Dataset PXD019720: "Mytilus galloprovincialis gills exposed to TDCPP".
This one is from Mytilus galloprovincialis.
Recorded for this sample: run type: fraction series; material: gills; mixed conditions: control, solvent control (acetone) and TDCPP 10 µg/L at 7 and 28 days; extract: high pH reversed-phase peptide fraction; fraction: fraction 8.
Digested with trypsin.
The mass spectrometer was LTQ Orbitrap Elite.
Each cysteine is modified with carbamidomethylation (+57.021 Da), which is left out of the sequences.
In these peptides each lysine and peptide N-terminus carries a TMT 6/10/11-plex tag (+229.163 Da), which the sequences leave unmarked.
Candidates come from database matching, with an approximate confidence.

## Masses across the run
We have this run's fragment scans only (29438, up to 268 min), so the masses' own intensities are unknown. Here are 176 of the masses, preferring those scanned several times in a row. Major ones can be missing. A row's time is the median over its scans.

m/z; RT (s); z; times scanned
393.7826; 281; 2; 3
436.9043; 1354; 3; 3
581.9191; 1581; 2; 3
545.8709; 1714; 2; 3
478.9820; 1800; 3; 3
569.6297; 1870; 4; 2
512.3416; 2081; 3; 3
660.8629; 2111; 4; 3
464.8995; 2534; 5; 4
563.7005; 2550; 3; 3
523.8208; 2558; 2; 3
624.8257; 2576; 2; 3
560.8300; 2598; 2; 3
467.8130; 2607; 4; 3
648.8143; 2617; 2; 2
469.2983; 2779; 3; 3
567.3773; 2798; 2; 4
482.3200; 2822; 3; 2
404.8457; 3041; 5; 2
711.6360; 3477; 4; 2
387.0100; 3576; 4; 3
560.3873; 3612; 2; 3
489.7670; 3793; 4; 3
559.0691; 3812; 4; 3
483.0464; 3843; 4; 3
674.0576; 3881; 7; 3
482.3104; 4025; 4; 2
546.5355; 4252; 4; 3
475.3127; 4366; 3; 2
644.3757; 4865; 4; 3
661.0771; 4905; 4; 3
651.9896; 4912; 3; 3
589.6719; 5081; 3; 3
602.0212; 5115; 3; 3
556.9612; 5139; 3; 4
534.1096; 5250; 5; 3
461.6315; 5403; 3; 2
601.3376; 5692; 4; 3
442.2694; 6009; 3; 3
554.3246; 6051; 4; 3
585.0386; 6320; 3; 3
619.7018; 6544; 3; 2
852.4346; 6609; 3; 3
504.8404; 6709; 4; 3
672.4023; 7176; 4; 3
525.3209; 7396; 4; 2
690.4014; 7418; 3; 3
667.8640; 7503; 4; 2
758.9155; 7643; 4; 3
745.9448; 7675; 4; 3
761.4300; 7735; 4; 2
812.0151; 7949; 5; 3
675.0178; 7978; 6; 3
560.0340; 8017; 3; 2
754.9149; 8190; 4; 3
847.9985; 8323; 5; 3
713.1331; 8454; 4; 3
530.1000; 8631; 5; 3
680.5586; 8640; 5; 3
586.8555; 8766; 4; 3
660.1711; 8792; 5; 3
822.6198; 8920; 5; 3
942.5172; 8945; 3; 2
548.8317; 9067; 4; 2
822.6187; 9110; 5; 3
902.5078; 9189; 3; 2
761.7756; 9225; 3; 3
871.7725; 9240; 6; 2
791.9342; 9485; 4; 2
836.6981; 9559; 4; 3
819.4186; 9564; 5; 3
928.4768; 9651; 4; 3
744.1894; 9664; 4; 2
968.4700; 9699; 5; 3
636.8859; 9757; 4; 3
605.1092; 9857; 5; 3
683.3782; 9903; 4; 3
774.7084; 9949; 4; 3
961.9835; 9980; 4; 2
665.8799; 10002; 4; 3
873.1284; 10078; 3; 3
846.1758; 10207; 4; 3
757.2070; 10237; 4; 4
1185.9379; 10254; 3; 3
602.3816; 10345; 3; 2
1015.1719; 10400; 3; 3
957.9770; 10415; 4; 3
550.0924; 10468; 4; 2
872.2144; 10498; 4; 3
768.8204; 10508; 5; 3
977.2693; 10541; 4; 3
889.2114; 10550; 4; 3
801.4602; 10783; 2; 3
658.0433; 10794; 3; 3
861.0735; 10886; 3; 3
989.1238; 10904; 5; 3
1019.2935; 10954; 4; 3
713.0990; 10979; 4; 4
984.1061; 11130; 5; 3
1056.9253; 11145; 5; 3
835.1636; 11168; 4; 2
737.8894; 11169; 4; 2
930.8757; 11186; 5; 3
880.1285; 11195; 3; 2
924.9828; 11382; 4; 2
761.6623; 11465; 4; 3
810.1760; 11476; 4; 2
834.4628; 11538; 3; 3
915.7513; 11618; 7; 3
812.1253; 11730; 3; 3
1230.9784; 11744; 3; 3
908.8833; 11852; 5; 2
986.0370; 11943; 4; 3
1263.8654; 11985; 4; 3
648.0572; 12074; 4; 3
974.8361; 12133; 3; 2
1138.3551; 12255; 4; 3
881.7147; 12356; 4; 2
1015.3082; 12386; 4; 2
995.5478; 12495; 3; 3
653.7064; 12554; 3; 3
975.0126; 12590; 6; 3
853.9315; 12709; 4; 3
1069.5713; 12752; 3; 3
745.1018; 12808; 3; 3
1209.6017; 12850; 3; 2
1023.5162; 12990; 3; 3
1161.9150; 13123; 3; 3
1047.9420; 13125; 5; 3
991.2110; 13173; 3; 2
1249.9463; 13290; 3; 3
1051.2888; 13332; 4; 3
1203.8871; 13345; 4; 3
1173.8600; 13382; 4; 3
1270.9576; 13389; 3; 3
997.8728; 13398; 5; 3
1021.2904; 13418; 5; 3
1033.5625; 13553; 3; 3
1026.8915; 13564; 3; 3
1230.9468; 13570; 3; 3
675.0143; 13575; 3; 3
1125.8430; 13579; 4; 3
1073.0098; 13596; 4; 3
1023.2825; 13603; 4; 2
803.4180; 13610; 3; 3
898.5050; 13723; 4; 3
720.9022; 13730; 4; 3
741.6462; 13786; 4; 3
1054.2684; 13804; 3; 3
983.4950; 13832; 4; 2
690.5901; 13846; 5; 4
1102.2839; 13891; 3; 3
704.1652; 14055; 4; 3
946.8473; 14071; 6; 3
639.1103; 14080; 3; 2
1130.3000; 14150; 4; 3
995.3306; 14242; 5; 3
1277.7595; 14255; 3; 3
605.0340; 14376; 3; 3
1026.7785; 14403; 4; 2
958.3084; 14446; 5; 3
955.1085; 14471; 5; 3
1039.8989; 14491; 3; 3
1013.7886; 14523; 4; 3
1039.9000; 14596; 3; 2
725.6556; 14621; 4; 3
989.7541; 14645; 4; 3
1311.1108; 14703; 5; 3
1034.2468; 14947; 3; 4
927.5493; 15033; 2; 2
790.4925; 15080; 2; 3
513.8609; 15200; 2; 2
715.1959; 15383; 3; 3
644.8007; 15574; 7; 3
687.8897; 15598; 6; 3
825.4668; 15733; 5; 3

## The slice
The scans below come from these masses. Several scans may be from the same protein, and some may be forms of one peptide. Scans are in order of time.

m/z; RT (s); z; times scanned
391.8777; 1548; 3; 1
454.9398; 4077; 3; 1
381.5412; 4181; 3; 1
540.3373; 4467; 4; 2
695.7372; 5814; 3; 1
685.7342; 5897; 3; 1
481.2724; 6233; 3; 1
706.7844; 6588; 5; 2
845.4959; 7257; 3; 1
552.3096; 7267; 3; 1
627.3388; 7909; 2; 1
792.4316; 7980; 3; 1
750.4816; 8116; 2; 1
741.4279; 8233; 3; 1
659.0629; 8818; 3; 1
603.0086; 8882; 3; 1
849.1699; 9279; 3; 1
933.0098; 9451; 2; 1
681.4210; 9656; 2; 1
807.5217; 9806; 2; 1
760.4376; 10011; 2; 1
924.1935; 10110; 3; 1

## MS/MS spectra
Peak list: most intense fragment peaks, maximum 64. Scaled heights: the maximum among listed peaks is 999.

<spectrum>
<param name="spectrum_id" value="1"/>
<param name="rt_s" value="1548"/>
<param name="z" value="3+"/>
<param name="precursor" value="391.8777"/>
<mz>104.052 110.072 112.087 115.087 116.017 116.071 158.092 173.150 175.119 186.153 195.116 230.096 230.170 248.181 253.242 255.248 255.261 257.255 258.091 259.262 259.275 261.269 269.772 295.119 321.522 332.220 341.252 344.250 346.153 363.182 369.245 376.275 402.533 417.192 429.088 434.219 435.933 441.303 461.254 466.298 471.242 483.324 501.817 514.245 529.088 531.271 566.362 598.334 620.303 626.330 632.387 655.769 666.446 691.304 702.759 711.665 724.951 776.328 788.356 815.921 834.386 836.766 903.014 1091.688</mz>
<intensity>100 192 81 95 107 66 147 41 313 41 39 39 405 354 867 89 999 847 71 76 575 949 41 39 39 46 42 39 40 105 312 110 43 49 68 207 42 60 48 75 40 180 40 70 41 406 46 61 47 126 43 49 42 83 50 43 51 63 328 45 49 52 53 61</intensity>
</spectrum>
Ions assigned:
y1 +R: 175.12
y3 +GM: 363.18
y4 +A: 434.22
y5 +P: 531.27
y6 +C: 691.30
y6(2+): 346.15
y7 +P: 788.36
b2 +RP: 483.32
y1-NH3: 158.09
y4-NH3: 417.19
y5-NH3: 514.25
b2-NH3: 466.30
b3-NH3: 626.33
immonium M: 104.05
immonium R-NH3: 112.09
cleaved tag: 230.17
ID: RPCPAGMR
Reliability: firm, 99%
Protein: Uncharacterized protein (MGAL_10B088874, A0A8B6CMI3)

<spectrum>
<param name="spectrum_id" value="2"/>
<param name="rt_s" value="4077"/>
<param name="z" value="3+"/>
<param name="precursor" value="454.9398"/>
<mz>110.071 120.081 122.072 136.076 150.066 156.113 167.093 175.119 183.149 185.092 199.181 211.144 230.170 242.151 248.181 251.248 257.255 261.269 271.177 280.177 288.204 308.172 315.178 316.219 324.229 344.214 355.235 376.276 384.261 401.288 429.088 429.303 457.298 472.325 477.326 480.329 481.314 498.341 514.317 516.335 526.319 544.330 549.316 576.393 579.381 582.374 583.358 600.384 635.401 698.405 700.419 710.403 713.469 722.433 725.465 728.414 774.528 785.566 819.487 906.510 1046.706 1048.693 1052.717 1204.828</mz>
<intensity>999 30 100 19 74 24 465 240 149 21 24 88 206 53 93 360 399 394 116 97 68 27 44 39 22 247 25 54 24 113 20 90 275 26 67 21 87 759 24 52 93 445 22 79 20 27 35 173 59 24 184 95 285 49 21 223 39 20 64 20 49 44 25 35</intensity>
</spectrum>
Ions assigned:
y1 +R: 175.12
y2 +L: 288.20
y3 +I: 401.29
y4 +P: 498.34
y5 +H: 635.40
y6 +S: 722.43
y7 +P: 819.49
y8 +S: 906.51
b1 +N: 344.21
b2 +L: 457.30
b3 +S: 544.33
b5 +PS: 728.41
y2-NH3: 271.18
y3-NH3: 384.26
y4-H2O: 480.33
y4-NH3: 481.31
b3-H2O: 526.32
b5-H2O: 710.40
a1: 316.22
a2: 429.30
a3: 516.34
a5: 700.42
internal-PI-CO: 183.15
internal-SP: 185.09
internal-PI: 211.14
internal-PIL: 324.23
immonium H: 110.07
cleaved tag: 230.17
ID: NLSPSHPILR
Reliability: firm, 99%
Protein: Arachidonate 5-lipoxygenase (MGAL_10B085277, A0A8B6DH95)

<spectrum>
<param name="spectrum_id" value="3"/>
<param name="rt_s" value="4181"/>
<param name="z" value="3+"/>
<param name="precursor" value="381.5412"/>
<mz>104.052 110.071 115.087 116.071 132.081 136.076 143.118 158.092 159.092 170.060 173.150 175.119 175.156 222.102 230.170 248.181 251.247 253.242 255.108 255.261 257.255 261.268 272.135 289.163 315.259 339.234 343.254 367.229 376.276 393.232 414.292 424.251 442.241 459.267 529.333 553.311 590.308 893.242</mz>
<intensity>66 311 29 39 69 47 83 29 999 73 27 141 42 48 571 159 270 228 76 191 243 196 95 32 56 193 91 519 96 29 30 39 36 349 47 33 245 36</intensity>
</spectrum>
Ions assigned:
y1 +R: 175.12
y2 +N: 289.16
y4 +GL: 459.27
y5 +M: 590.31
b1 +H: 367.23
b2 +W: 553.31
y1-NH3: 158.09
y2-NH3: 272.14
y4-NH3: 442.24
a1: 339.23
immonium M: 104.05
immonium H: 110.07
immonium W: 159.09
cleaved tag: 230.17
ID: HWMGLNR
Reliability: good, 95%
Protein: Microtubule-associated protein 1 (MGAL_10B001951, A0A8B6FCP0)

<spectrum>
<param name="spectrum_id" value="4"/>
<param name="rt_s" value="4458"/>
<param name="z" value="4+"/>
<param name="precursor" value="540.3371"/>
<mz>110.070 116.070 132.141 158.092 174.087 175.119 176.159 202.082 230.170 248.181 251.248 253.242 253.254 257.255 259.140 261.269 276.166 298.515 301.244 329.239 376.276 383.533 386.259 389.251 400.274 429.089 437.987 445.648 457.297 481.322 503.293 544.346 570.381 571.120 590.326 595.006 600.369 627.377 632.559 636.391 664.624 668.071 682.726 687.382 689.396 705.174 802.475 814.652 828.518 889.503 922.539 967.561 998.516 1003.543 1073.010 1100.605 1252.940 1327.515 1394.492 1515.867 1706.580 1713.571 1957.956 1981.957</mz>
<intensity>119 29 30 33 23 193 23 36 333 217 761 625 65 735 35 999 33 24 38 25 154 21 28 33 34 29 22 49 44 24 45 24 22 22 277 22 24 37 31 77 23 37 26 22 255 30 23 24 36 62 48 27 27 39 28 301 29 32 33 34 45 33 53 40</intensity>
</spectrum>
Ions assigned:
y1 +R: 175.12
y2 +T: 276.17
y3 +I: 389.25
y4 +N: 503.29
y5 +S: 590.33
y6 +V: 689.40
y7 +I: 802.48
y8 +S: 889.50
y9 +N: 1003.54
y10 +P: 1100.61
b9(2+): 828.52
y1-NH3: 158.09
y2-NH3: 259.14
cleaved tag: 230.17
ID: NKKPNSIVSNITR
Reliability: firm, 99%
Protein: Dimethylargininase (MGAL_10B057303, A0A8B6D255)

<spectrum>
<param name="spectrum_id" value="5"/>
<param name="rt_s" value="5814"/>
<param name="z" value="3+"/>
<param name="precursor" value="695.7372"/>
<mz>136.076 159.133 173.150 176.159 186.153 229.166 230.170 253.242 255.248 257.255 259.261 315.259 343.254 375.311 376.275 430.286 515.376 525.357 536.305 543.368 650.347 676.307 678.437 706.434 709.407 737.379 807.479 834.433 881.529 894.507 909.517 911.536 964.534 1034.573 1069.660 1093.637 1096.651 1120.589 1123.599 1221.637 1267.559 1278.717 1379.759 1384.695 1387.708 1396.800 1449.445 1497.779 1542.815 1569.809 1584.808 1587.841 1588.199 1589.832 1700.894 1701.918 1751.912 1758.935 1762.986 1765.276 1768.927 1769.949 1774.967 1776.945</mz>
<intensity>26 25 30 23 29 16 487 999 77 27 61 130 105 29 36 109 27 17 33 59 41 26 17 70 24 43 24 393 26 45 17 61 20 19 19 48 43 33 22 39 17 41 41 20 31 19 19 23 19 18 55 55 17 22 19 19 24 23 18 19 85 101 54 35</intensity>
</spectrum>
Ions assigned:
y1 +K: 376.28
y2 +C: 536.31
y3 +N: 650.35
y4 +S: 737.38
y5 +P: 834.43
y7 +SK: 1278.72
y8 +T: 1379.76
y9 +Y: 1542.82
b1 +I: 343.25
b2 +S: 430.29
b3 +I: 543.37
b4 +Y: 706.43
b5 +T: 807.48
b6 +S: 894.51
b3-H2O: 525.36
a1: 315.26
a3: 515.38
a4: 678.44
internal-YTSK: 709.41
immonium Y: 136.08
cleaved tag: 230.17
ID: ISIYTSKPSNCK
Reliability: firm, 99%
Protein: Uncharacterized protein (MGAL_10B087351, A0A8B6F008)

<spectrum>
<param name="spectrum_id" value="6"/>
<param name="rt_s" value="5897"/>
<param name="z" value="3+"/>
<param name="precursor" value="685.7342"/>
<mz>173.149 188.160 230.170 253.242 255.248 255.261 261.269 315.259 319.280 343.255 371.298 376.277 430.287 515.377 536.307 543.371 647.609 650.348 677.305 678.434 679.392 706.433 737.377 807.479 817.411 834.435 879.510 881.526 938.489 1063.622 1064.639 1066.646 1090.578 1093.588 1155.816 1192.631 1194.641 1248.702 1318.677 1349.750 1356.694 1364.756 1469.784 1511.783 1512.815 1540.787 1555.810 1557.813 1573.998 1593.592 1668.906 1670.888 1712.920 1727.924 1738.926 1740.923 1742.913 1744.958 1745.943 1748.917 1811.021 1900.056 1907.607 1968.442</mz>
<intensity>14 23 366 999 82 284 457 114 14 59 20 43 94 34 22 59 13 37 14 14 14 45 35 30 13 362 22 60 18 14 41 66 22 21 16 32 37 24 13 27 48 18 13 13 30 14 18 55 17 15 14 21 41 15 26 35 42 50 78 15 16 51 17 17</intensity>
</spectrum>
Ions assigned:
y1 +K: 376.28
y2 +C: 536.31
y3 +N: 650.35
y4 +S: 737.38
y5 +P: 834.44
y7 +GK: 1248.70
y8 +T: 1349.75
y9 +Y: 1512.82
y11 +SI: 1712.92
b1 +I: 343.26
b2 +S: 430.29
b3 +I: 543.37
b4 +Y: 706.43
b5 +T: 807.48
y5-NH3: 817.41
a1: 315.26
a3: 515.38
a4: 678.43
internal-YTGK: 679.39
cleaved tag: 230.17
ID: ISIYTGKPSNCK
Reliability: firm, 99%
Protein: Uncharacterized protein (MGAL_10B087351, A0A8B6F008)

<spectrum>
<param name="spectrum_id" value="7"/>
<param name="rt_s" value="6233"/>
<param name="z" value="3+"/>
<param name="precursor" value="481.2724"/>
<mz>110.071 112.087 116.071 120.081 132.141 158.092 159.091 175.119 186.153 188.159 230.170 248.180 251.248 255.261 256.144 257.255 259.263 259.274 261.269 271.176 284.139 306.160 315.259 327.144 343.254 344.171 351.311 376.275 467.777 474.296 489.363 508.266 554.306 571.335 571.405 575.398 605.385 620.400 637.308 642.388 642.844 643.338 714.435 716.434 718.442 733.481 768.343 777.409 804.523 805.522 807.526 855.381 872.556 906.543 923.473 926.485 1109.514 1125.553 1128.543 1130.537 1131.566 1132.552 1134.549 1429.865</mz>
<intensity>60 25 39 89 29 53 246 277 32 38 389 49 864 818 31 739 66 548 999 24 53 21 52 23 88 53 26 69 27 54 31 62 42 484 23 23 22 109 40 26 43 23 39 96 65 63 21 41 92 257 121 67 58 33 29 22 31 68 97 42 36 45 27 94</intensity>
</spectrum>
Ions assigned:
y1 +R: 175.12
y3 +FW: 508.27
y4 +E: 637.31
y5 +M: 768.34
y6 +S: 855.38
b4(2+): 467.78
y1-NH3: 158.09
y2-NH3: 344.17
immonium R-NH3: 112.09
immonium F: 120.08
immonium W: 159.09
cleaved tag: 230.17
ID: KSMEFWR
Reliability: good, 90%
Protein: Arachidonate 5-lipoxygenase (MGAL_10B085277, A0A8B6DH95)

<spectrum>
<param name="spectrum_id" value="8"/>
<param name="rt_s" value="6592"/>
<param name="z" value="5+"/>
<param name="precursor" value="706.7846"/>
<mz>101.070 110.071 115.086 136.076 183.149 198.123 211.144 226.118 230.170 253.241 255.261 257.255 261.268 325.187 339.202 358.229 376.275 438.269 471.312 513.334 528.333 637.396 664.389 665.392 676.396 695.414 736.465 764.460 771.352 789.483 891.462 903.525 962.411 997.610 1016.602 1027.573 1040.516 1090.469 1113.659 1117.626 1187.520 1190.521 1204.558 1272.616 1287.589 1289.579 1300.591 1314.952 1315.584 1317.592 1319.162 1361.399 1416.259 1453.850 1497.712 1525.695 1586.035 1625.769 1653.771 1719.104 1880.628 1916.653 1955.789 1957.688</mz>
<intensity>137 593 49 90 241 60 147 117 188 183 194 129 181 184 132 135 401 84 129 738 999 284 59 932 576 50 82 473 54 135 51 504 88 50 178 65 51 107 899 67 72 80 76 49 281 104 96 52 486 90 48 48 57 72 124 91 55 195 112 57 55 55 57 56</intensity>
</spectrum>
Ions assigned:
y1 +K: 376.28
y2 +H: 513.33
y3 +Y: 676.40
y4 +L: 789.48
y5 +N: 903.53
y6 +I: 1016.60
y7 +P: 1113.66
b1 +Q: 358.23
b2 +L: 471.31
b3 +G: 528.33
b4 +H: 665.39
b5 +V: 764.46
b8 +PQQ: 1117.63
a4: 637.40
a5: 736.47
internal-PL-CO: 183.15
internal-PQ-CO: 198.12
internal-PL: 211.14
internal-PQ: 226.12
internal-VPQ: 325.19
internal-QPL: 339.20
internal-PINL: 438.27
internal-PQQCTR: 771.35
immonium Q: 101.07
immonium H: 110.07
immonium Y: 136.08
cleaved tag: 230.17
ID: QLGHVPQQCTRPMTSQPLQPINLYHK
Reliability: firm, 99%
Protein: Microtubule-associated protein 1 (MGAL_10B001951, A0A8B6FCP0)

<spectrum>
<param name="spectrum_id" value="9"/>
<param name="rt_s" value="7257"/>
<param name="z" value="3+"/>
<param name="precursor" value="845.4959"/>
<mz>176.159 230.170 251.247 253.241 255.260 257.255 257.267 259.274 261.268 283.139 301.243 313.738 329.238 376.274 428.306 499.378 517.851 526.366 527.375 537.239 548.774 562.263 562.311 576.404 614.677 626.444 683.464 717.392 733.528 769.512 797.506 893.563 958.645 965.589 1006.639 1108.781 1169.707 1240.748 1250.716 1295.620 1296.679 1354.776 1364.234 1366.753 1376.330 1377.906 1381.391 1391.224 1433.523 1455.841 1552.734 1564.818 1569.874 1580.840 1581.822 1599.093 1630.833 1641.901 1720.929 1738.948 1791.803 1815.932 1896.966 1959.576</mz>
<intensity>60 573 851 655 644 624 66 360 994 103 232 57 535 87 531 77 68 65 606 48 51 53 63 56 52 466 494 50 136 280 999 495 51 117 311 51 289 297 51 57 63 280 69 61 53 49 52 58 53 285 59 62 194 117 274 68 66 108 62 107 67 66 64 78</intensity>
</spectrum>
Ions assigned:
y1 +K: 376.27
y2 +K: 733.53
y3 +C: 893.56
y4 +I: 1006.64
y5 +Y: 1169.71
y6 +A: 1240.75
y7 +N: 1354.78
y8 +T: 1455.84
y9 +N: 1569.87
b1 +V: 329.24
b2 +V: 428.31
b3 +V: 527.38
b4 +V: 626.44
b5 +G: 683.46
b6 +N: 797.51
b8 +PA: 965.59
b14: 1641.90
y11-NH3: 1720.93
a1: 301.24
a3: 499.38
a6: 769.51
internal-NPA: 283.14
cleaved tag: 230.17
ID: VVVVGNPANTNAYICKK
Reliability: firm, 99%
Protein: Malate dehydrogenase (MGAL_10B049307, Q3S892)

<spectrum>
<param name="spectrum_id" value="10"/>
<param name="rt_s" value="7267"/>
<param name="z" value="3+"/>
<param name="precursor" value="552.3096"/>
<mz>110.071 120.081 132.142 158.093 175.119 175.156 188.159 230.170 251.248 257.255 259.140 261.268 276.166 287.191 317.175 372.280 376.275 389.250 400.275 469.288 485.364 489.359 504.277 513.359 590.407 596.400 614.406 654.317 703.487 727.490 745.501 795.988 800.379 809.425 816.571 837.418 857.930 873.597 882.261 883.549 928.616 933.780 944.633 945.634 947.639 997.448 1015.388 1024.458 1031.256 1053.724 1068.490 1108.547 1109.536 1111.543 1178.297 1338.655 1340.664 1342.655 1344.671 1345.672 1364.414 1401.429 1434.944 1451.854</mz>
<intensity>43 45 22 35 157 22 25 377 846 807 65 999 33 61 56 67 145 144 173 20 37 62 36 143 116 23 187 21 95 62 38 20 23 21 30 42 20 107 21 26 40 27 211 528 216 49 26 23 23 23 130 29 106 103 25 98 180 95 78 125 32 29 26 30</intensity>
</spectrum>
Ions assigned:
y1 +R: 175.12
y2 +T: 276.17
y3 +L: 389.25
y4 +D: 504.28
y6 +FW: 837.42
y7 +C: 997.45
y8 +A: 1068.49
y1-NH3: 158.09
y2-NH3: 259.14
immonium F: 120.08
cleaved tag: 230.17
ID: KACFWDLTR
Reliability: good, 90%
Protein: Microtubule-associated protein 1 (MGAL_10B001951, A0A8B6FCP0)

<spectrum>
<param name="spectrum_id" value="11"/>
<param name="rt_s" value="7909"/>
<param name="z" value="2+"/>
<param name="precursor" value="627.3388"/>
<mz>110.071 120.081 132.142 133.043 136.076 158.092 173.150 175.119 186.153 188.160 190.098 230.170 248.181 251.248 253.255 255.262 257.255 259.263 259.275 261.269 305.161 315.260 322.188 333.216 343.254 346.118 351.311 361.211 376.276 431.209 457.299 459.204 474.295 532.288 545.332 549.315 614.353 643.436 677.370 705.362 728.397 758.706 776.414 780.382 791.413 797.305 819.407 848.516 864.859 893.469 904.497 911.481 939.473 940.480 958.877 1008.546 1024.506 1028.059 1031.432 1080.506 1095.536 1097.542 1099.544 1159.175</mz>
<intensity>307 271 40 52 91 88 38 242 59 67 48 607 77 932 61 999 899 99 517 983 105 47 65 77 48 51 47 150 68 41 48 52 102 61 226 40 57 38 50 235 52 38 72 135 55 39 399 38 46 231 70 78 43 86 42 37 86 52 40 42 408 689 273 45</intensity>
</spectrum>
Ions assigned:
y1 +R: 175.12
y2 +F: 322.19
y4 +NI: 549.32
y6 +AC: 780.38
y7 +I: 893.47
b1 +M: 361.21
b2 +I: 474.30
b3 +A: 545.33
b4 +C: 705.36
b5 +N: 819.41
y1-NH3: 158.09
y2-NH3: 305.16
y4-NH3: 532.29
a1: 333.22
a4: 677.37
a5: 791.41
internal-ACN: 346.12
internal-IACN: 459.20
immonium F: 120.08
immonium C(cam): 133.04
cleaved tag: 230.17
ID: MIACNIFR
Reliability: firm, 99%
Protein: Serine/threonine-protein phosphatase 2A regulatory subunit B (MGAL_10B047844, A0A8B6FBA1)

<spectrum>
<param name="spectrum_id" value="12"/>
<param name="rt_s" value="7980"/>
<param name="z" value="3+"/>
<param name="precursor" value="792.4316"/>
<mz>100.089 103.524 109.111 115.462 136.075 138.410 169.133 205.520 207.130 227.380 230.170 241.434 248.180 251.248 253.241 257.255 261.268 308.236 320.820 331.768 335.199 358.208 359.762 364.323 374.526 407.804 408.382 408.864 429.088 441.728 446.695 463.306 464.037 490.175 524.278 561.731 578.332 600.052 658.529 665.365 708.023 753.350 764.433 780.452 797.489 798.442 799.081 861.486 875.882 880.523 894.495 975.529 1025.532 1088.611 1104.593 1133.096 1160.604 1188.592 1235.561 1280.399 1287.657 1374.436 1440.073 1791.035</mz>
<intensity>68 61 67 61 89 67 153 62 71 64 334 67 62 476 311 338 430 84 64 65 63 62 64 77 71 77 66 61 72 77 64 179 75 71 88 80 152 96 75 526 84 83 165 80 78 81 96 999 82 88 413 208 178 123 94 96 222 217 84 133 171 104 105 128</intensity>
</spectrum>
Ions assigned:
y2 +SK: 463.31
y3 +D: 578.33
y4 +S: 665.37
y5 +V: 764.43
y6 +P: 861.49
y7 +N: 975.53
y8 +L: 1088.61
b6: 780.45
b7 +N: 894.50
b8 +M: 1025.53
b9 +Y: 1188.59
b10 +V: 1287.66
a9: 1160.60
immonium Y: 136.08
cleaved tag: 230.17
ID: VGHGSLNMYVLNPVSDSK
Reliability: firm, 99%
Protein: Microtubule-associated protein 1 (MGAL_10B001951, A0A8B6FCP0)

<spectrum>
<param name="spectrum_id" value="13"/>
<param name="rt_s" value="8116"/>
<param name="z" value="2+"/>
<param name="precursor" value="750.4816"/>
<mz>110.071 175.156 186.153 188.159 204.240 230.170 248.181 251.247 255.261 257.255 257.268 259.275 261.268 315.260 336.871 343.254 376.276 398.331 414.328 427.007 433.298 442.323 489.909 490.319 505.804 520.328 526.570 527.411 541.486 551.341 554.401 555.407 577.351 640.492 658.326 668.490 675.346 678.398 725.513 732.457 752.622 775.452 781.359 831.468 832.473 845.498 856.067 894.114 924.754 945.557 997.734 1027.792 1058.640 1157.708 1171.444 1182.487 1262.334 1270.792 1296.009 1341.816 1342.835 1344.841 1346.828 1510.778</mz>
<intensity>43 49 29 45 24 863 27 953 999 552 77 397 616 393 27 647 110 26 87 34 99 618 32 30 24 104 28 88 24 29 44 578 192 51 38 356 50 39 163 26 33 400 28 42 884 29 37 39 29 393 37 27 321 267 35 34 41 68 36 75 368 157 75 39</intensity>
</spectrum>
Ions assigned:
y1 +K: 376.28
y2 +G: 433.30
y3 +S: 520.33
y4 +G: 577.35
y5 +T: 678.40
y6 +P: 775.45
y7 +G: 832.47
y8 +L: 945.56
y9 +L: 1058.64
y10 +V: 1157.71
b1 +I: 343.25
b2 +V: 442.32
b3 +L: 555.41
b4 +L: 668.49
b5 +G: 725.51
a1: 315.26
a2: 414.33
a3: 527.41
a4: 640.49
cleaved tag: 230.17
ID: IVLLGPTGSGK
Reliability: firm, 99%
Protein: Adenylate kinase (MGAL_10B092028, A0A8B6H7L7)

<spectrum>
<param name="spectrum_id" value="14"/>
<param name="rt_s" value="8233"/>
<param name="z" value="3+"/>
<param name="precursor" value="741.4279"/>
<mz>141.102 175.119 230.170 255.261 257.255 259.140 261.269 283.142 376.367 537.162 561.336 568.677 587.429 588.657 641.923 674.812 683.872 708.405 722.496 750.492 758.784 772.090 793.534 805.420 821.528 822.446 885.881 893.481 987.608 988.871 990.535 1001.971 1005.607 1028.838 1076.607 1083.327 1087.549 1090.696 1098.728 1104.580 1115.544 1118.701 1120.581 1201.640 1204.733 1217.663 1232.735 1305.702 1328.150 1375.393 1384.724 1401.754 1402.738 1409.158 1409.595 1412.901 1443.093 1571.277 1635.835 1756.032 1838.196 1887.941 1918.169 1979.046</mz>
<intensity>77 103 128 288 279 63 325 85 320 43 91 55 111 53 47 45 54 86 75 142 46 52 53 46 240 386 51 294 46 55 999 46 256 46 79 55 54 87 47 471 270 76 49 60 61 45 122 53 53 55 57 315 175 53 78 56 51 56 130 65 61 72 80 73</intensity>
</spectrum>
Ions assigned:
y1 +R: 175.12
y5: 561.34
y6 +F: 708.41
y7 +N: 822.45
y8 +A: 893.48
y9 +P: 990.54
y10 +N: 1104.58
y11 +I: 1217.66
y13 +PS: 1401.75
y15 +YA: 1635.84
b1 +K: 587.43
b2 +Y: 750.49
b3 +A: 821.53
b5 +PS: 1005.61
b6 +I: 1118.70
b7 +N: 1232.74
y2-NH3: 259.14
y7-NH3: 805.42
y10-NH3: 1087.55
y13-NH3: 1384.72
b5-H2O: 987.61
a2: 722.50
a3: 793.53
a6: 1090.70
internal-NPA: 283.14
cleaved tag: 230.17
ID: KYAPSINPANFTALTR
Reliability: firm, 99%
Protein: Malate dehydrogenase (MGAL_10B049307, Q3S892)

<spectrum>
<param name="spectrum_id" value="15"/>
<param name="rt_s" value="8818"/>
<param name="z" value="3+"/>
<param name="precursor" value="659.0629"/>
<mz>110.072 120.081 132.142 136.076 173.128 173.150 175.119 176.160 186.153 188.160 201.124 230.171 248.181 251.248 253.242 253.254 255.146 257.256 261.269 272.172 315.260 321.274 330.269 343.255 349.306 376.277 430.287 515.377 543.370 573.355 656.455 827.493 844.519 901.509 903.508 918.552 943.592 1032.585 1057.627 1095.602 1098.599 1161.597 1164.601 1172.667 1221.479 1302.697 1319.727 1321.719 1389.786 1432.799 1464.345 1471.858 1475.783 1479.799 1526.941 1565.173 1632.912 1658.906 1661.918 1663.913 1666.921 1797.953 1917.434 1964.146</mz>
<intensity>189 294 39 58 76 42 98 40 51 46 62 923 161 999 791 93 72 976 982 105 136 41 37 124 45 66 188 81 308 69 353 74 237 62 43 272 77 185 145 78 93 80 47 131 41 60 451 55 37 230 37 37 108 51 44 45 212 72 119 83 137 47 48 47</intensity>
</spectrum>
Ions assigned:
y1 +R: 175.12
y2 +P: 272.17
y5 +SQK: 844.52
y6 +V: 943.59
y7 +N: 1057.63
y8 +D: 1172.67
y9 +F: 1319.73
y10 +L: 1432.80
y12 +SL: 1632.91
b1 +I: 343.26
b2 +S: 430.29
b3 +L: 543.37
b4 +L: 656.46
b6 +FD: 918.55
b7 +N: 1032.59
y2-NH3: 255.15
y5-NH3: 827.49
y9-NH3: 1302.70
a1: 315.26
a3: 515.38
internal-SQK: 573.36
immonium F: 120.08
cleaved tag: 230.17
ID: ISLLFDNVSQKPR
Reliability: firm, 99%
Protein: U1 small nuclear ribonucleoprotein 70 kDa (MGAL_10B040746, A0A8B6CQK7)

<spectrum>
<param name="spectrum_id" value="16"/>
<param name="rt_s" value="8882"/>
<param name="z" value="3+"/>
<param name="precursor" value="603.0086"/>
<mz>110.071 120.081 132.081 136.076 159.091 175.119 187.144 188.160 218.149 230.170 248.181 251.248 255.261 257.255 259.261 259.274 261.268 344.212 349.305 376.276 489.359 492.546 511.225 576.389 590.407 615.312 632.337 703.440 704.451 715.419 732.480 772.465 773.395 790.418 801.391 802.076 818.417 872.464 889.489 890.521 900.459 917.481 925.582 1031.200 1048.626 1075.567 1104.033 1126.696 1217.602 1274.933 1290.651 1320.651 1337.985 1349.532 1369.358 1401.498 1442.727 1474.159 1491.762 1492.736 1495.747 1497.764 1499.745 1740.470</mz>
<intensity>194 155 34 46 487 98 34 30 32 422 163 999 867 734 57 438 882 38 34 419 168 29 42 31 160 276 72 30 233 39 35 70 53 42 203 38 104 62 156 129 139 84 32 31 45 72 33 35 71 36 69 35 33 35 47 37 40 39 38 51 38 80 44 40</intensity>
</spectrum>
Ions assigned:
y1 +K: 376.28
y2 +L: 489.36
y3 +T: 590.41
y4 +N: 704.45
y5 +W: 890.52
b3 +MRD: 632.34
b4 +W: 818.42
b5 +V: 917.48
b7 +WN: 1217.60
y4-NH3(2+): 344.21
b3-NH3: 615.31
b4-NH3: 801.39
b5-NH3: 900.46
a4: 790.42
a5: 889.49
immonium W: 159.09
cleaved tag: 230.17
ID: MRDWVWNTLK
Reliability: firm, 99%
Protein: Citrate synthase (MGAL_10B048303, A0A8B6C153)

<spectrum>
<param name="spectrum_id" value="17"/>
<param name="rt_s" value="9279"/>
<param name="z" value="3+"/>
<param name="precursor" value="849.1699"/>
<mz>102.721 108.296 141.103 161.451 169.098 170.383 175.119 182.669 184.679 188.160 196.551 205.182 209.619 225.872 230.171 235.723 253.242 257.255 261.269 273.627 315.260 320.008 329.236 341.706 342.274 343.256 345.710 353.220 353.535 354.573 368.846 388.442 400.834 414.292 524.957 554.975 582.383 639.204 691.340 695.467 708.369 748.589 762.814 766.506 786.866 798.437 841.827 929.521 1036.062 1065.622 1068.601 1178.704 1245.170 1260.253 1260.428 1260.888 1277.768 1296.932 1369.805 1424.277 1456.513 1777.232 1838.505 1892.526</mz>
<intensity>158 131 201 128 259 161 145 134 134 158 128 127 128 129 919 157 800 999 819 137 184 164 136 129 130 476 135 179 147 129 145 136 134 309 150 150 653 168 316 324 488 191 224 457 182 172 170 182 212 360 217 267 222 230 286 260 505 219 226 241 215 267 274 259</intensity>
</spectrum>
Ions assigned:
y1 +R: 175.12
y6: 708.37
y7 +K: 1065.62
y8 +L: 1178.70
y9 +V: 1277.77
b1 +I: 343.26
b2 +A: 414.29
b4 +PA: 582.38
b5 +L: 695.47
b6 +A: 766.51
b9 +MGN: 1068.60
y6-NH3: 691.34
a1: 315.26
internal-APAL: 353.22
cleaved tag: 230.17
ID: IAPALAMGNTVVLKPATYTR
Reliability: firm, 99%
Protein: Aldehyde dehydrogenase (NAD+) (MGAL_10B059249, A0A8B6EPI5)

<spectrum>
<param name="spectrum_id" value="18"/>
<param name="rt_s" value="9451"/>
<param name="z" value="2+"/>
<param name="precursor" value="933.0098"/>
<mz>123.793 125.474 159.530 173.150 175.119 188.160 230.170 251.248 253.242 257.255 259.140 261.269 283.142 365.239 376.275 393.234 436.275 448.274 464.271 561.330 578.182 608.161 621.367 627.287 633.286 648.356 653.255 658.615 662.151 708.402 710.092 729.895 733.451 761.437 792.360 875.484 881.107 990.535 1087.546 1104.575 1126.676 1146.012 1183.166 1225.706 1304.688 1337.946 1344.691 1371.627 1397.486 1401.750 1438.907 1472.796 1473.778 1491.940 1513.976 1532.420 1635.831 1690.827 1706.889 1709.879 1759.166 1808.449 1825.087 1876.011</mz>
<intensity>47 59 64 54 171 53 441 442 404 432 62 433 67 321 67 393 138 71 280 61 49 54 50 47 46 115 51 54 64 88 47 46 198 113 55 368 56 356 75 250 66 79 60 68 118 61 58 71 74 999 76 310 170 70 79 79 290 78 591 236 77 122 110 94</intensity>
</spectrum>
Compared with scan 14, this peptide measures about 357.26 Da lighter. Shared peaks include scan 14's y1, y6, y9, y10 and y13. Moved by the same mass: that scan's b2 to 393.23 (b1 here), b3 to 464.27 (b2 here), b5 to 648.36 (b4 here), b6 to 761.44 (b5 here), b7 to 875.48 (b6 here).
Ions assigned:
y1 +R: 175.12
y6: 708.40
y9 +PAN: 990.54
y10 +N: 1104.58
y13 +PSI: 1401.75
y14 +A: 1472.80
b1 +Y: 393.23
b2 +A: 464.27
b3 +P: 561.33
b4 +S: 648.36
b5 +I: 761.44
b6 +N: 875.48
b10: 1304.69
y2-NH3: 259.14
y10-NH3: 1087.55
a1: 365.24
a2: 436.28
a5: 733.45
internal-NPA: 283.14
cleaved tag: 230.17
ID: YAPSINPANFTALTR
Reliability: firm, 99%
Protein: Malate dehydrogenase (MGAL_10B049307, Q3S892)

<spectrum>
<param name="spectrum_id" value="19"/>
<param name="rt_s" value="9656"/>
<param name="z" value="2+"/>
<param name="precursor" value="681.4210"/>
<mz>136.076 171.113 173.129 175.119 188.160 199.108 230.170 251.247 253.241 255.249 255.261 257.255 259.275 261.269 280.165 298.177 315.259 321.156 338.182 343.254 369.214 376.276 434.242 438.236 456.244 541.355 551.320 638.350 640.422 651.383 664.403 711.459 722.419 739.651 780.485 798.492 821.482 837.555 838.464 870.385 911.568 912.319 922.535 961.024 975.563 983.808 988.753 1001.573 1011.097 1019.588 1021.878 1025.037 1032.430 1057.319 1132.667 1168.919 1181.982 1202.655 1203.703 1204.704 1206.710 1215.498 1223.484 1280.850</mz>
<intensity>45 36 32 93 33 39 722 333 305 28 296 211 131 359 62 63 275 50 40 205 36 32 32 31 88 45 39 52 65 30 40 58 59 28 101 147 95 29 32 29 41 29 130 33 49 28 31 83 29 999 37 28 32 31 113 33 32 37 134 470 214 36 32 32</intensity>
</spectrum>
Ions assigned:
y1 +R: 175.12
y2 +Y: 338.18
y5 +SII: 651.38
y6 +A: 722.42
y7 +V: 821.48
y8 +T: 922.54
y9 +P: 1019.59
b1 +L: 343.25
b3 +PT: 541.36
b4 +V: 640.42
b5 +A: 711.46
b6 +S: 798.49
b7 +I: 911.57
y2-NH3: 321.16
y3-NH3: 434.24
y9-H2O: 1001.57
b6-H2O: 780.49
a1: 315.26
internal-PTV-H2O: 280.17
internal-PTV: 298.18
internal-PTVA: 369.21
internal-PTVAS: 456.24
immonium Y: 136.08
cleaved tag: 230.17
ID: LPTVASIIYR
Reliability: firm, 99%
Protein: Citrate synthase (MGAL_10B048303, A0A8B6C153)

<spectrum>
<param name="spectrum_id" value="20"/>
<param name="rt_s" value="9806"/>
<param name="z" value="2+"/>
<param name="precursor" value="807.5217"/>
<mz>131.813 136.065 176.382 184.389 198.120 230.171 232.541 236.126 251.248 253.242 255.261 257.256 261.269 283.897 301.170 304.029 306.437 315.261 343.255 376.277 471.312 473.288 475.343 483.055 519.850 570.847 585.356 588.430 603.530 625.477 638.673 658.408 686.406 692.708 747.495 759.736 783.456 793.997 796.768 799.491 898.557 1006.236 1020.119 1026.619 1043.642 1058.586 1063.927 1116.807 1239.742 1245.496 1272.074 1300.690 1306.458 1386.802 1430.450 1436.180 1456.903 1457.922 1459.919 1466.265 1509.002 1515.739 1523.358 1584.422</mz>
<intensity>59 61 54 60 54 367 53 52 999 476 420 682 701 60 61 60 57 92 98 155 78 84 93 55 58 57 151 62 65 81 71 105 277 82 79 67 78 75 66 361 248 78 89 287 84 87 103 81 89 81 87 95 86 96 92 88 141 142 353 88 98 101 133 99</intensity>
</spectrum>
Ions assigned:
y1 +K: 376.28
y2 +V: 475.34
y3 +L: 588.43
b1 +L: 343.26
b3 +GA: 471.31
b4 +N: 585.36
b5 +T: 686.41
b6 +L: 799.49
b7 +V: 898.56
b8 +Q: 1026.62
a1: 315.26
a5: 658.41
cleaved tag: 230.17
ID: LGANTLVQLVK
Reliability: firm, 99%
Protein: FAS1 domain-containing protein (MGAL_10B041564, A0A8B6F6T7)

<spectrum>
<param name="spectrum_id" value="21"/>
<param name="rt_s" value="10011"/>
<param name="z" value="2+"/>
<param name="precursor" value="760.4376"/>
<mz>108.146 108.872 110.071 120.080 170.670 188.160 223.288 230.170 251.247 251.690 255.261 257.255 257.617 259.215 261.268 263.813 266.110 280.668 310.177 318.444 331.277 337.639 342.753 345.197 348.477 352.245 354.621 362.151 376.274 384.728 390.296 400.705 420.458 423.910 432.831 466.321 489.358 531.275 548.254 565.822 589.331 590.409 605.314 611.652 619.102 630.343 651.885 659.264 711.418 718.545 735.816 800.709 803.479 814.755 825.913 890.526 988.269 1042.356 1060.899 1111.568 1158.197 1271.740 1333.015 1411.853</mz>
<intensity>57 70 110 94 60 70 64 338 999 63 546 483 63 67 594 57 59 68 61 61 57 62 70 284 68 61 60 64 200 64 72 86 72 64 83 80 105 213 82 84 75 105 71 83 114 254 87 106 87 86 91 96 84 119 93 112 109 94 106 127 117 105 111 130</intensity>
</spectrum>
Against scan 16, the neutral mass is about 287.14 Da lighter. The peaks in common include scan 16's y1, y2, y3 and y5. Shifted by that mass: that scan's b3 to 345.20 (b1 here), b4 to 531.28 (b2 here), b5 to 630.34 (b3 here).
Ions assigned:
y1 +K: 376.27
y2 +L: 489.36
y3 +T: 590.41
y5 +WN: 890.53
b1 +D: 345.20
b2 +W: 531.28
b3 +V: 630.34
cleaved tag: 230.17
ID: DWVWNTLK
Reliability: firm, 98%
Protein: Citrate synthase (MGAL_10B048303, A0A8B6C153)

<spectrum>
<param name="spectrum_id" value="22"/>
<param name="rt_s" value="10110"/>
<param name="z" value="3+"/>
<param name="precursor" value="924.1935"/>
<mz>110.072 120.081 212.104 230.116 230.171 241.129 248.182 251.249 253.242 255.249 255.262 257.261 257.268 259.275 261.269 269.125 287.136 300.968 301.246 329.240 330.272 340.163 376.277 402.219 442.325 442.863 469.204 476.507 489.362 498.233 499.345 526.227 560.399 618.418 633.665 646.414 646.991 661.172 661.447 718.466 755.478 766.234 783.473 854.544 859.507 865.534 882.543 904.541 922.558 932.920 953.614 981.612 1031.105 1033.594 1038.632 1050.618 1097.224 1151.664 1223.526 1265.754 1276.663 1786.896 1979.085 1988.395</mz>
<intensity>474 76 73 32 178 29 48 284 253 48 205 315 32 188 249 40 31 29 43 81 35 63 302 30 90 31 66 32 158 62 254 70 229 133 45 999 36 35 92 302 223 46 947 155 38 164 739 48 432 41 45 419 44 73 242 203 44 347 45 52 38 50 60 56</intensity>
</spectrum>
Ions assigned:
y1 +K: 376.28
y2 +I: 489.36
y3 +A: 560.40
y4 +T: 661.45
y5 +G: 718.47
y6 +F: 865.53
y7 +G: 922.56
y8 +Q: 1050.62
y9 +T: 1151.66
b1 +V: 329.24
b2 +I: 442.33
b3 +G: 499.35
b4 +F: 646.41
b5 +H: 783.47
b6 +V: 882.54
b7 +V: 981.61
b8 +G: 1038.63
y7-H2O: 904.54
y8-NH3: 1033.59
a1: 301.25
a4: 618.42
a5: 755.48
a6: 854.54
a7: 953.61
internal-PN: 212.10
internal-TQ: 230.12
internal-GPN: 269.13
internal-TQG: 287.14
internal-GPNA: 340.16
internal-PNAGE: 469.20
immonium H: 110.07
immonium F: 120.08
cleaved tag: 230.17
ID: VIGFHVVGPNAGEITQGFGTAIK
Reliability: firm, 99%
Protein: thioredoxin-disulfide reductase (NADPH) (MGAL_10B081828, A0A8B6BUY9)

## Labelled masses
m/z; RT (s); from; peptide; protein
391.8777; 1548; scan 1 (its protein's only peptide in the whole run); RPCPAGMR; Uncharacterized protein (A0A8B6CMI3) (rests on one peptide)
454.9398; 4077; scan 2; NLSPSHPILR; Arachidonate 5-lipoxygenase (A0A8B6DH95)
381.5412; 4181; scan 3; HWMGLNR; Microtubule-associated protein 1 (A0A8B6FCP0)
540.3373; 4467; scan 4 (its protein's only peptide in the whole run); NKKPNSIVSNITR; Dimethylargininase (A0A8B6D255) (rests on one peptide)
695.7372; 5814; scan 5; ISIYTSKPSNCK; Uncharacterized protein (A0A8B6F008)
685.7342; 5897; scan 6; ISIYTGKPSNCK; Uncharacterized protein (A0A8B6F008)
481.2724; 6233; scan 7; KSMEFWR; Arachidonate 5-lipoxygenase (A0A8B6DH95)
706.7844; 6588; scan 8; QLGHVPQQCTRPMTSQPLQPINLYHK; Microtubule-associated protein 1 (A0A8B6FCP0)
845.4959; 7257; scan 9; VVVVGNPANTNAYICKK; Malate dehydrogenase (Q3S892)
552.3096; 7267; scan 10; KACFWDLTR; Microtubule-associated protein 1 (A0A8B6FCP0)
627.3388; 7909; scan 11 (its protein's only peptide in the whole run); MIACNIFR; Serine/threonine-protein phosphatase 2A regulatory subunit B (A0A8B6FBA1) (rests on one peptide)
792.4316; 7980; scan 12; VGHGSLNMYVLNPVSDSK; Microtubule-associated protein 1 (A0A8B6FCP0)
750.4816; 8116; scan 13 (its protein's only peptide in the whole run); IVLLGPTGSGK; Adenylate kinase (A0A8B6H7L7) (rests on one peptide)
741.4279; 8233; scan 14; KYAPSINPANFTALTR; Malate dehydrogenase (Q3S892)
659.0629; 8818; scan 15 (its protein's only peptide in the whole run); ISLLFDNVSQKPR; U1 small nuclear ribonucleoprotein 70 kDa (A0A8B6CQK7) (rests on one peptide)
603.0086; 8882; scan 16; MRDWVWNTLK; Citrate synthase (A0A8B6C153)
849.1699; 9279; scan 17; IAPALAMGNTVVLKPATYTR; Aldehyde dehydrogenase (NAD+) (A0A8B6EPI5)
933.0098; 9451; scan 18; YAPSINPANFTALTR; Malate dehydrogenase (Q3S892)
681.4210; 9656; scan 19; LPTVASIIYR; Citrate synthase (A0A8B6C153)
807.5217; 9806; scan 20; LGANTLVQLVK; FAS1 domain-containing protein (A0A8B6F6T7)
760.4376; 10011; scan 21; DWVWNTLK; Citrate synthase (A0A8B6C153)
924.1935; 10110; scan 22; VIGFHVVGPNAGEITQGFGTAIK; thioredoxin-disulfide reductase (NADPH) (A0A8B6BUY9)

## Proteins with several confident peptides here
- Scans 2 and 7: 2 peptides of Arachidonate 5-lipoxygenase (MGAL_10B085277, A0A8B6DH95). These scans cover residues 198-207 and 251-257 of its 489 residues.
- Scans 3, 8, 10 and 12: 4 peptides of Microtubule-associated protein 1 (MGAL_10B001951, A0A8B6FCP0). These scans cover residues 274-282, 363-406 and 1488-1494 of its 1529 residues.
- Scans 5 and 6: 2 peptides of Uncharacterized protein (MGAL_10B087351, A0A8B6F008). These scans cover residues 106-117 and 232-243 of its 403 residues.
- Scans 9, 14 and 18: 3 peptides of Malate dehydrogenase (MGAL_10B049307, Q3S892). These scans cover residues 126-157 of its 333 residues.
- Scans 16, 19 and 21: 3 peptides of Citrate synthase (MGAL_10B048303, A0A8B6C153). These scans cover residues 213-222 and 332-341 of its 469 residues.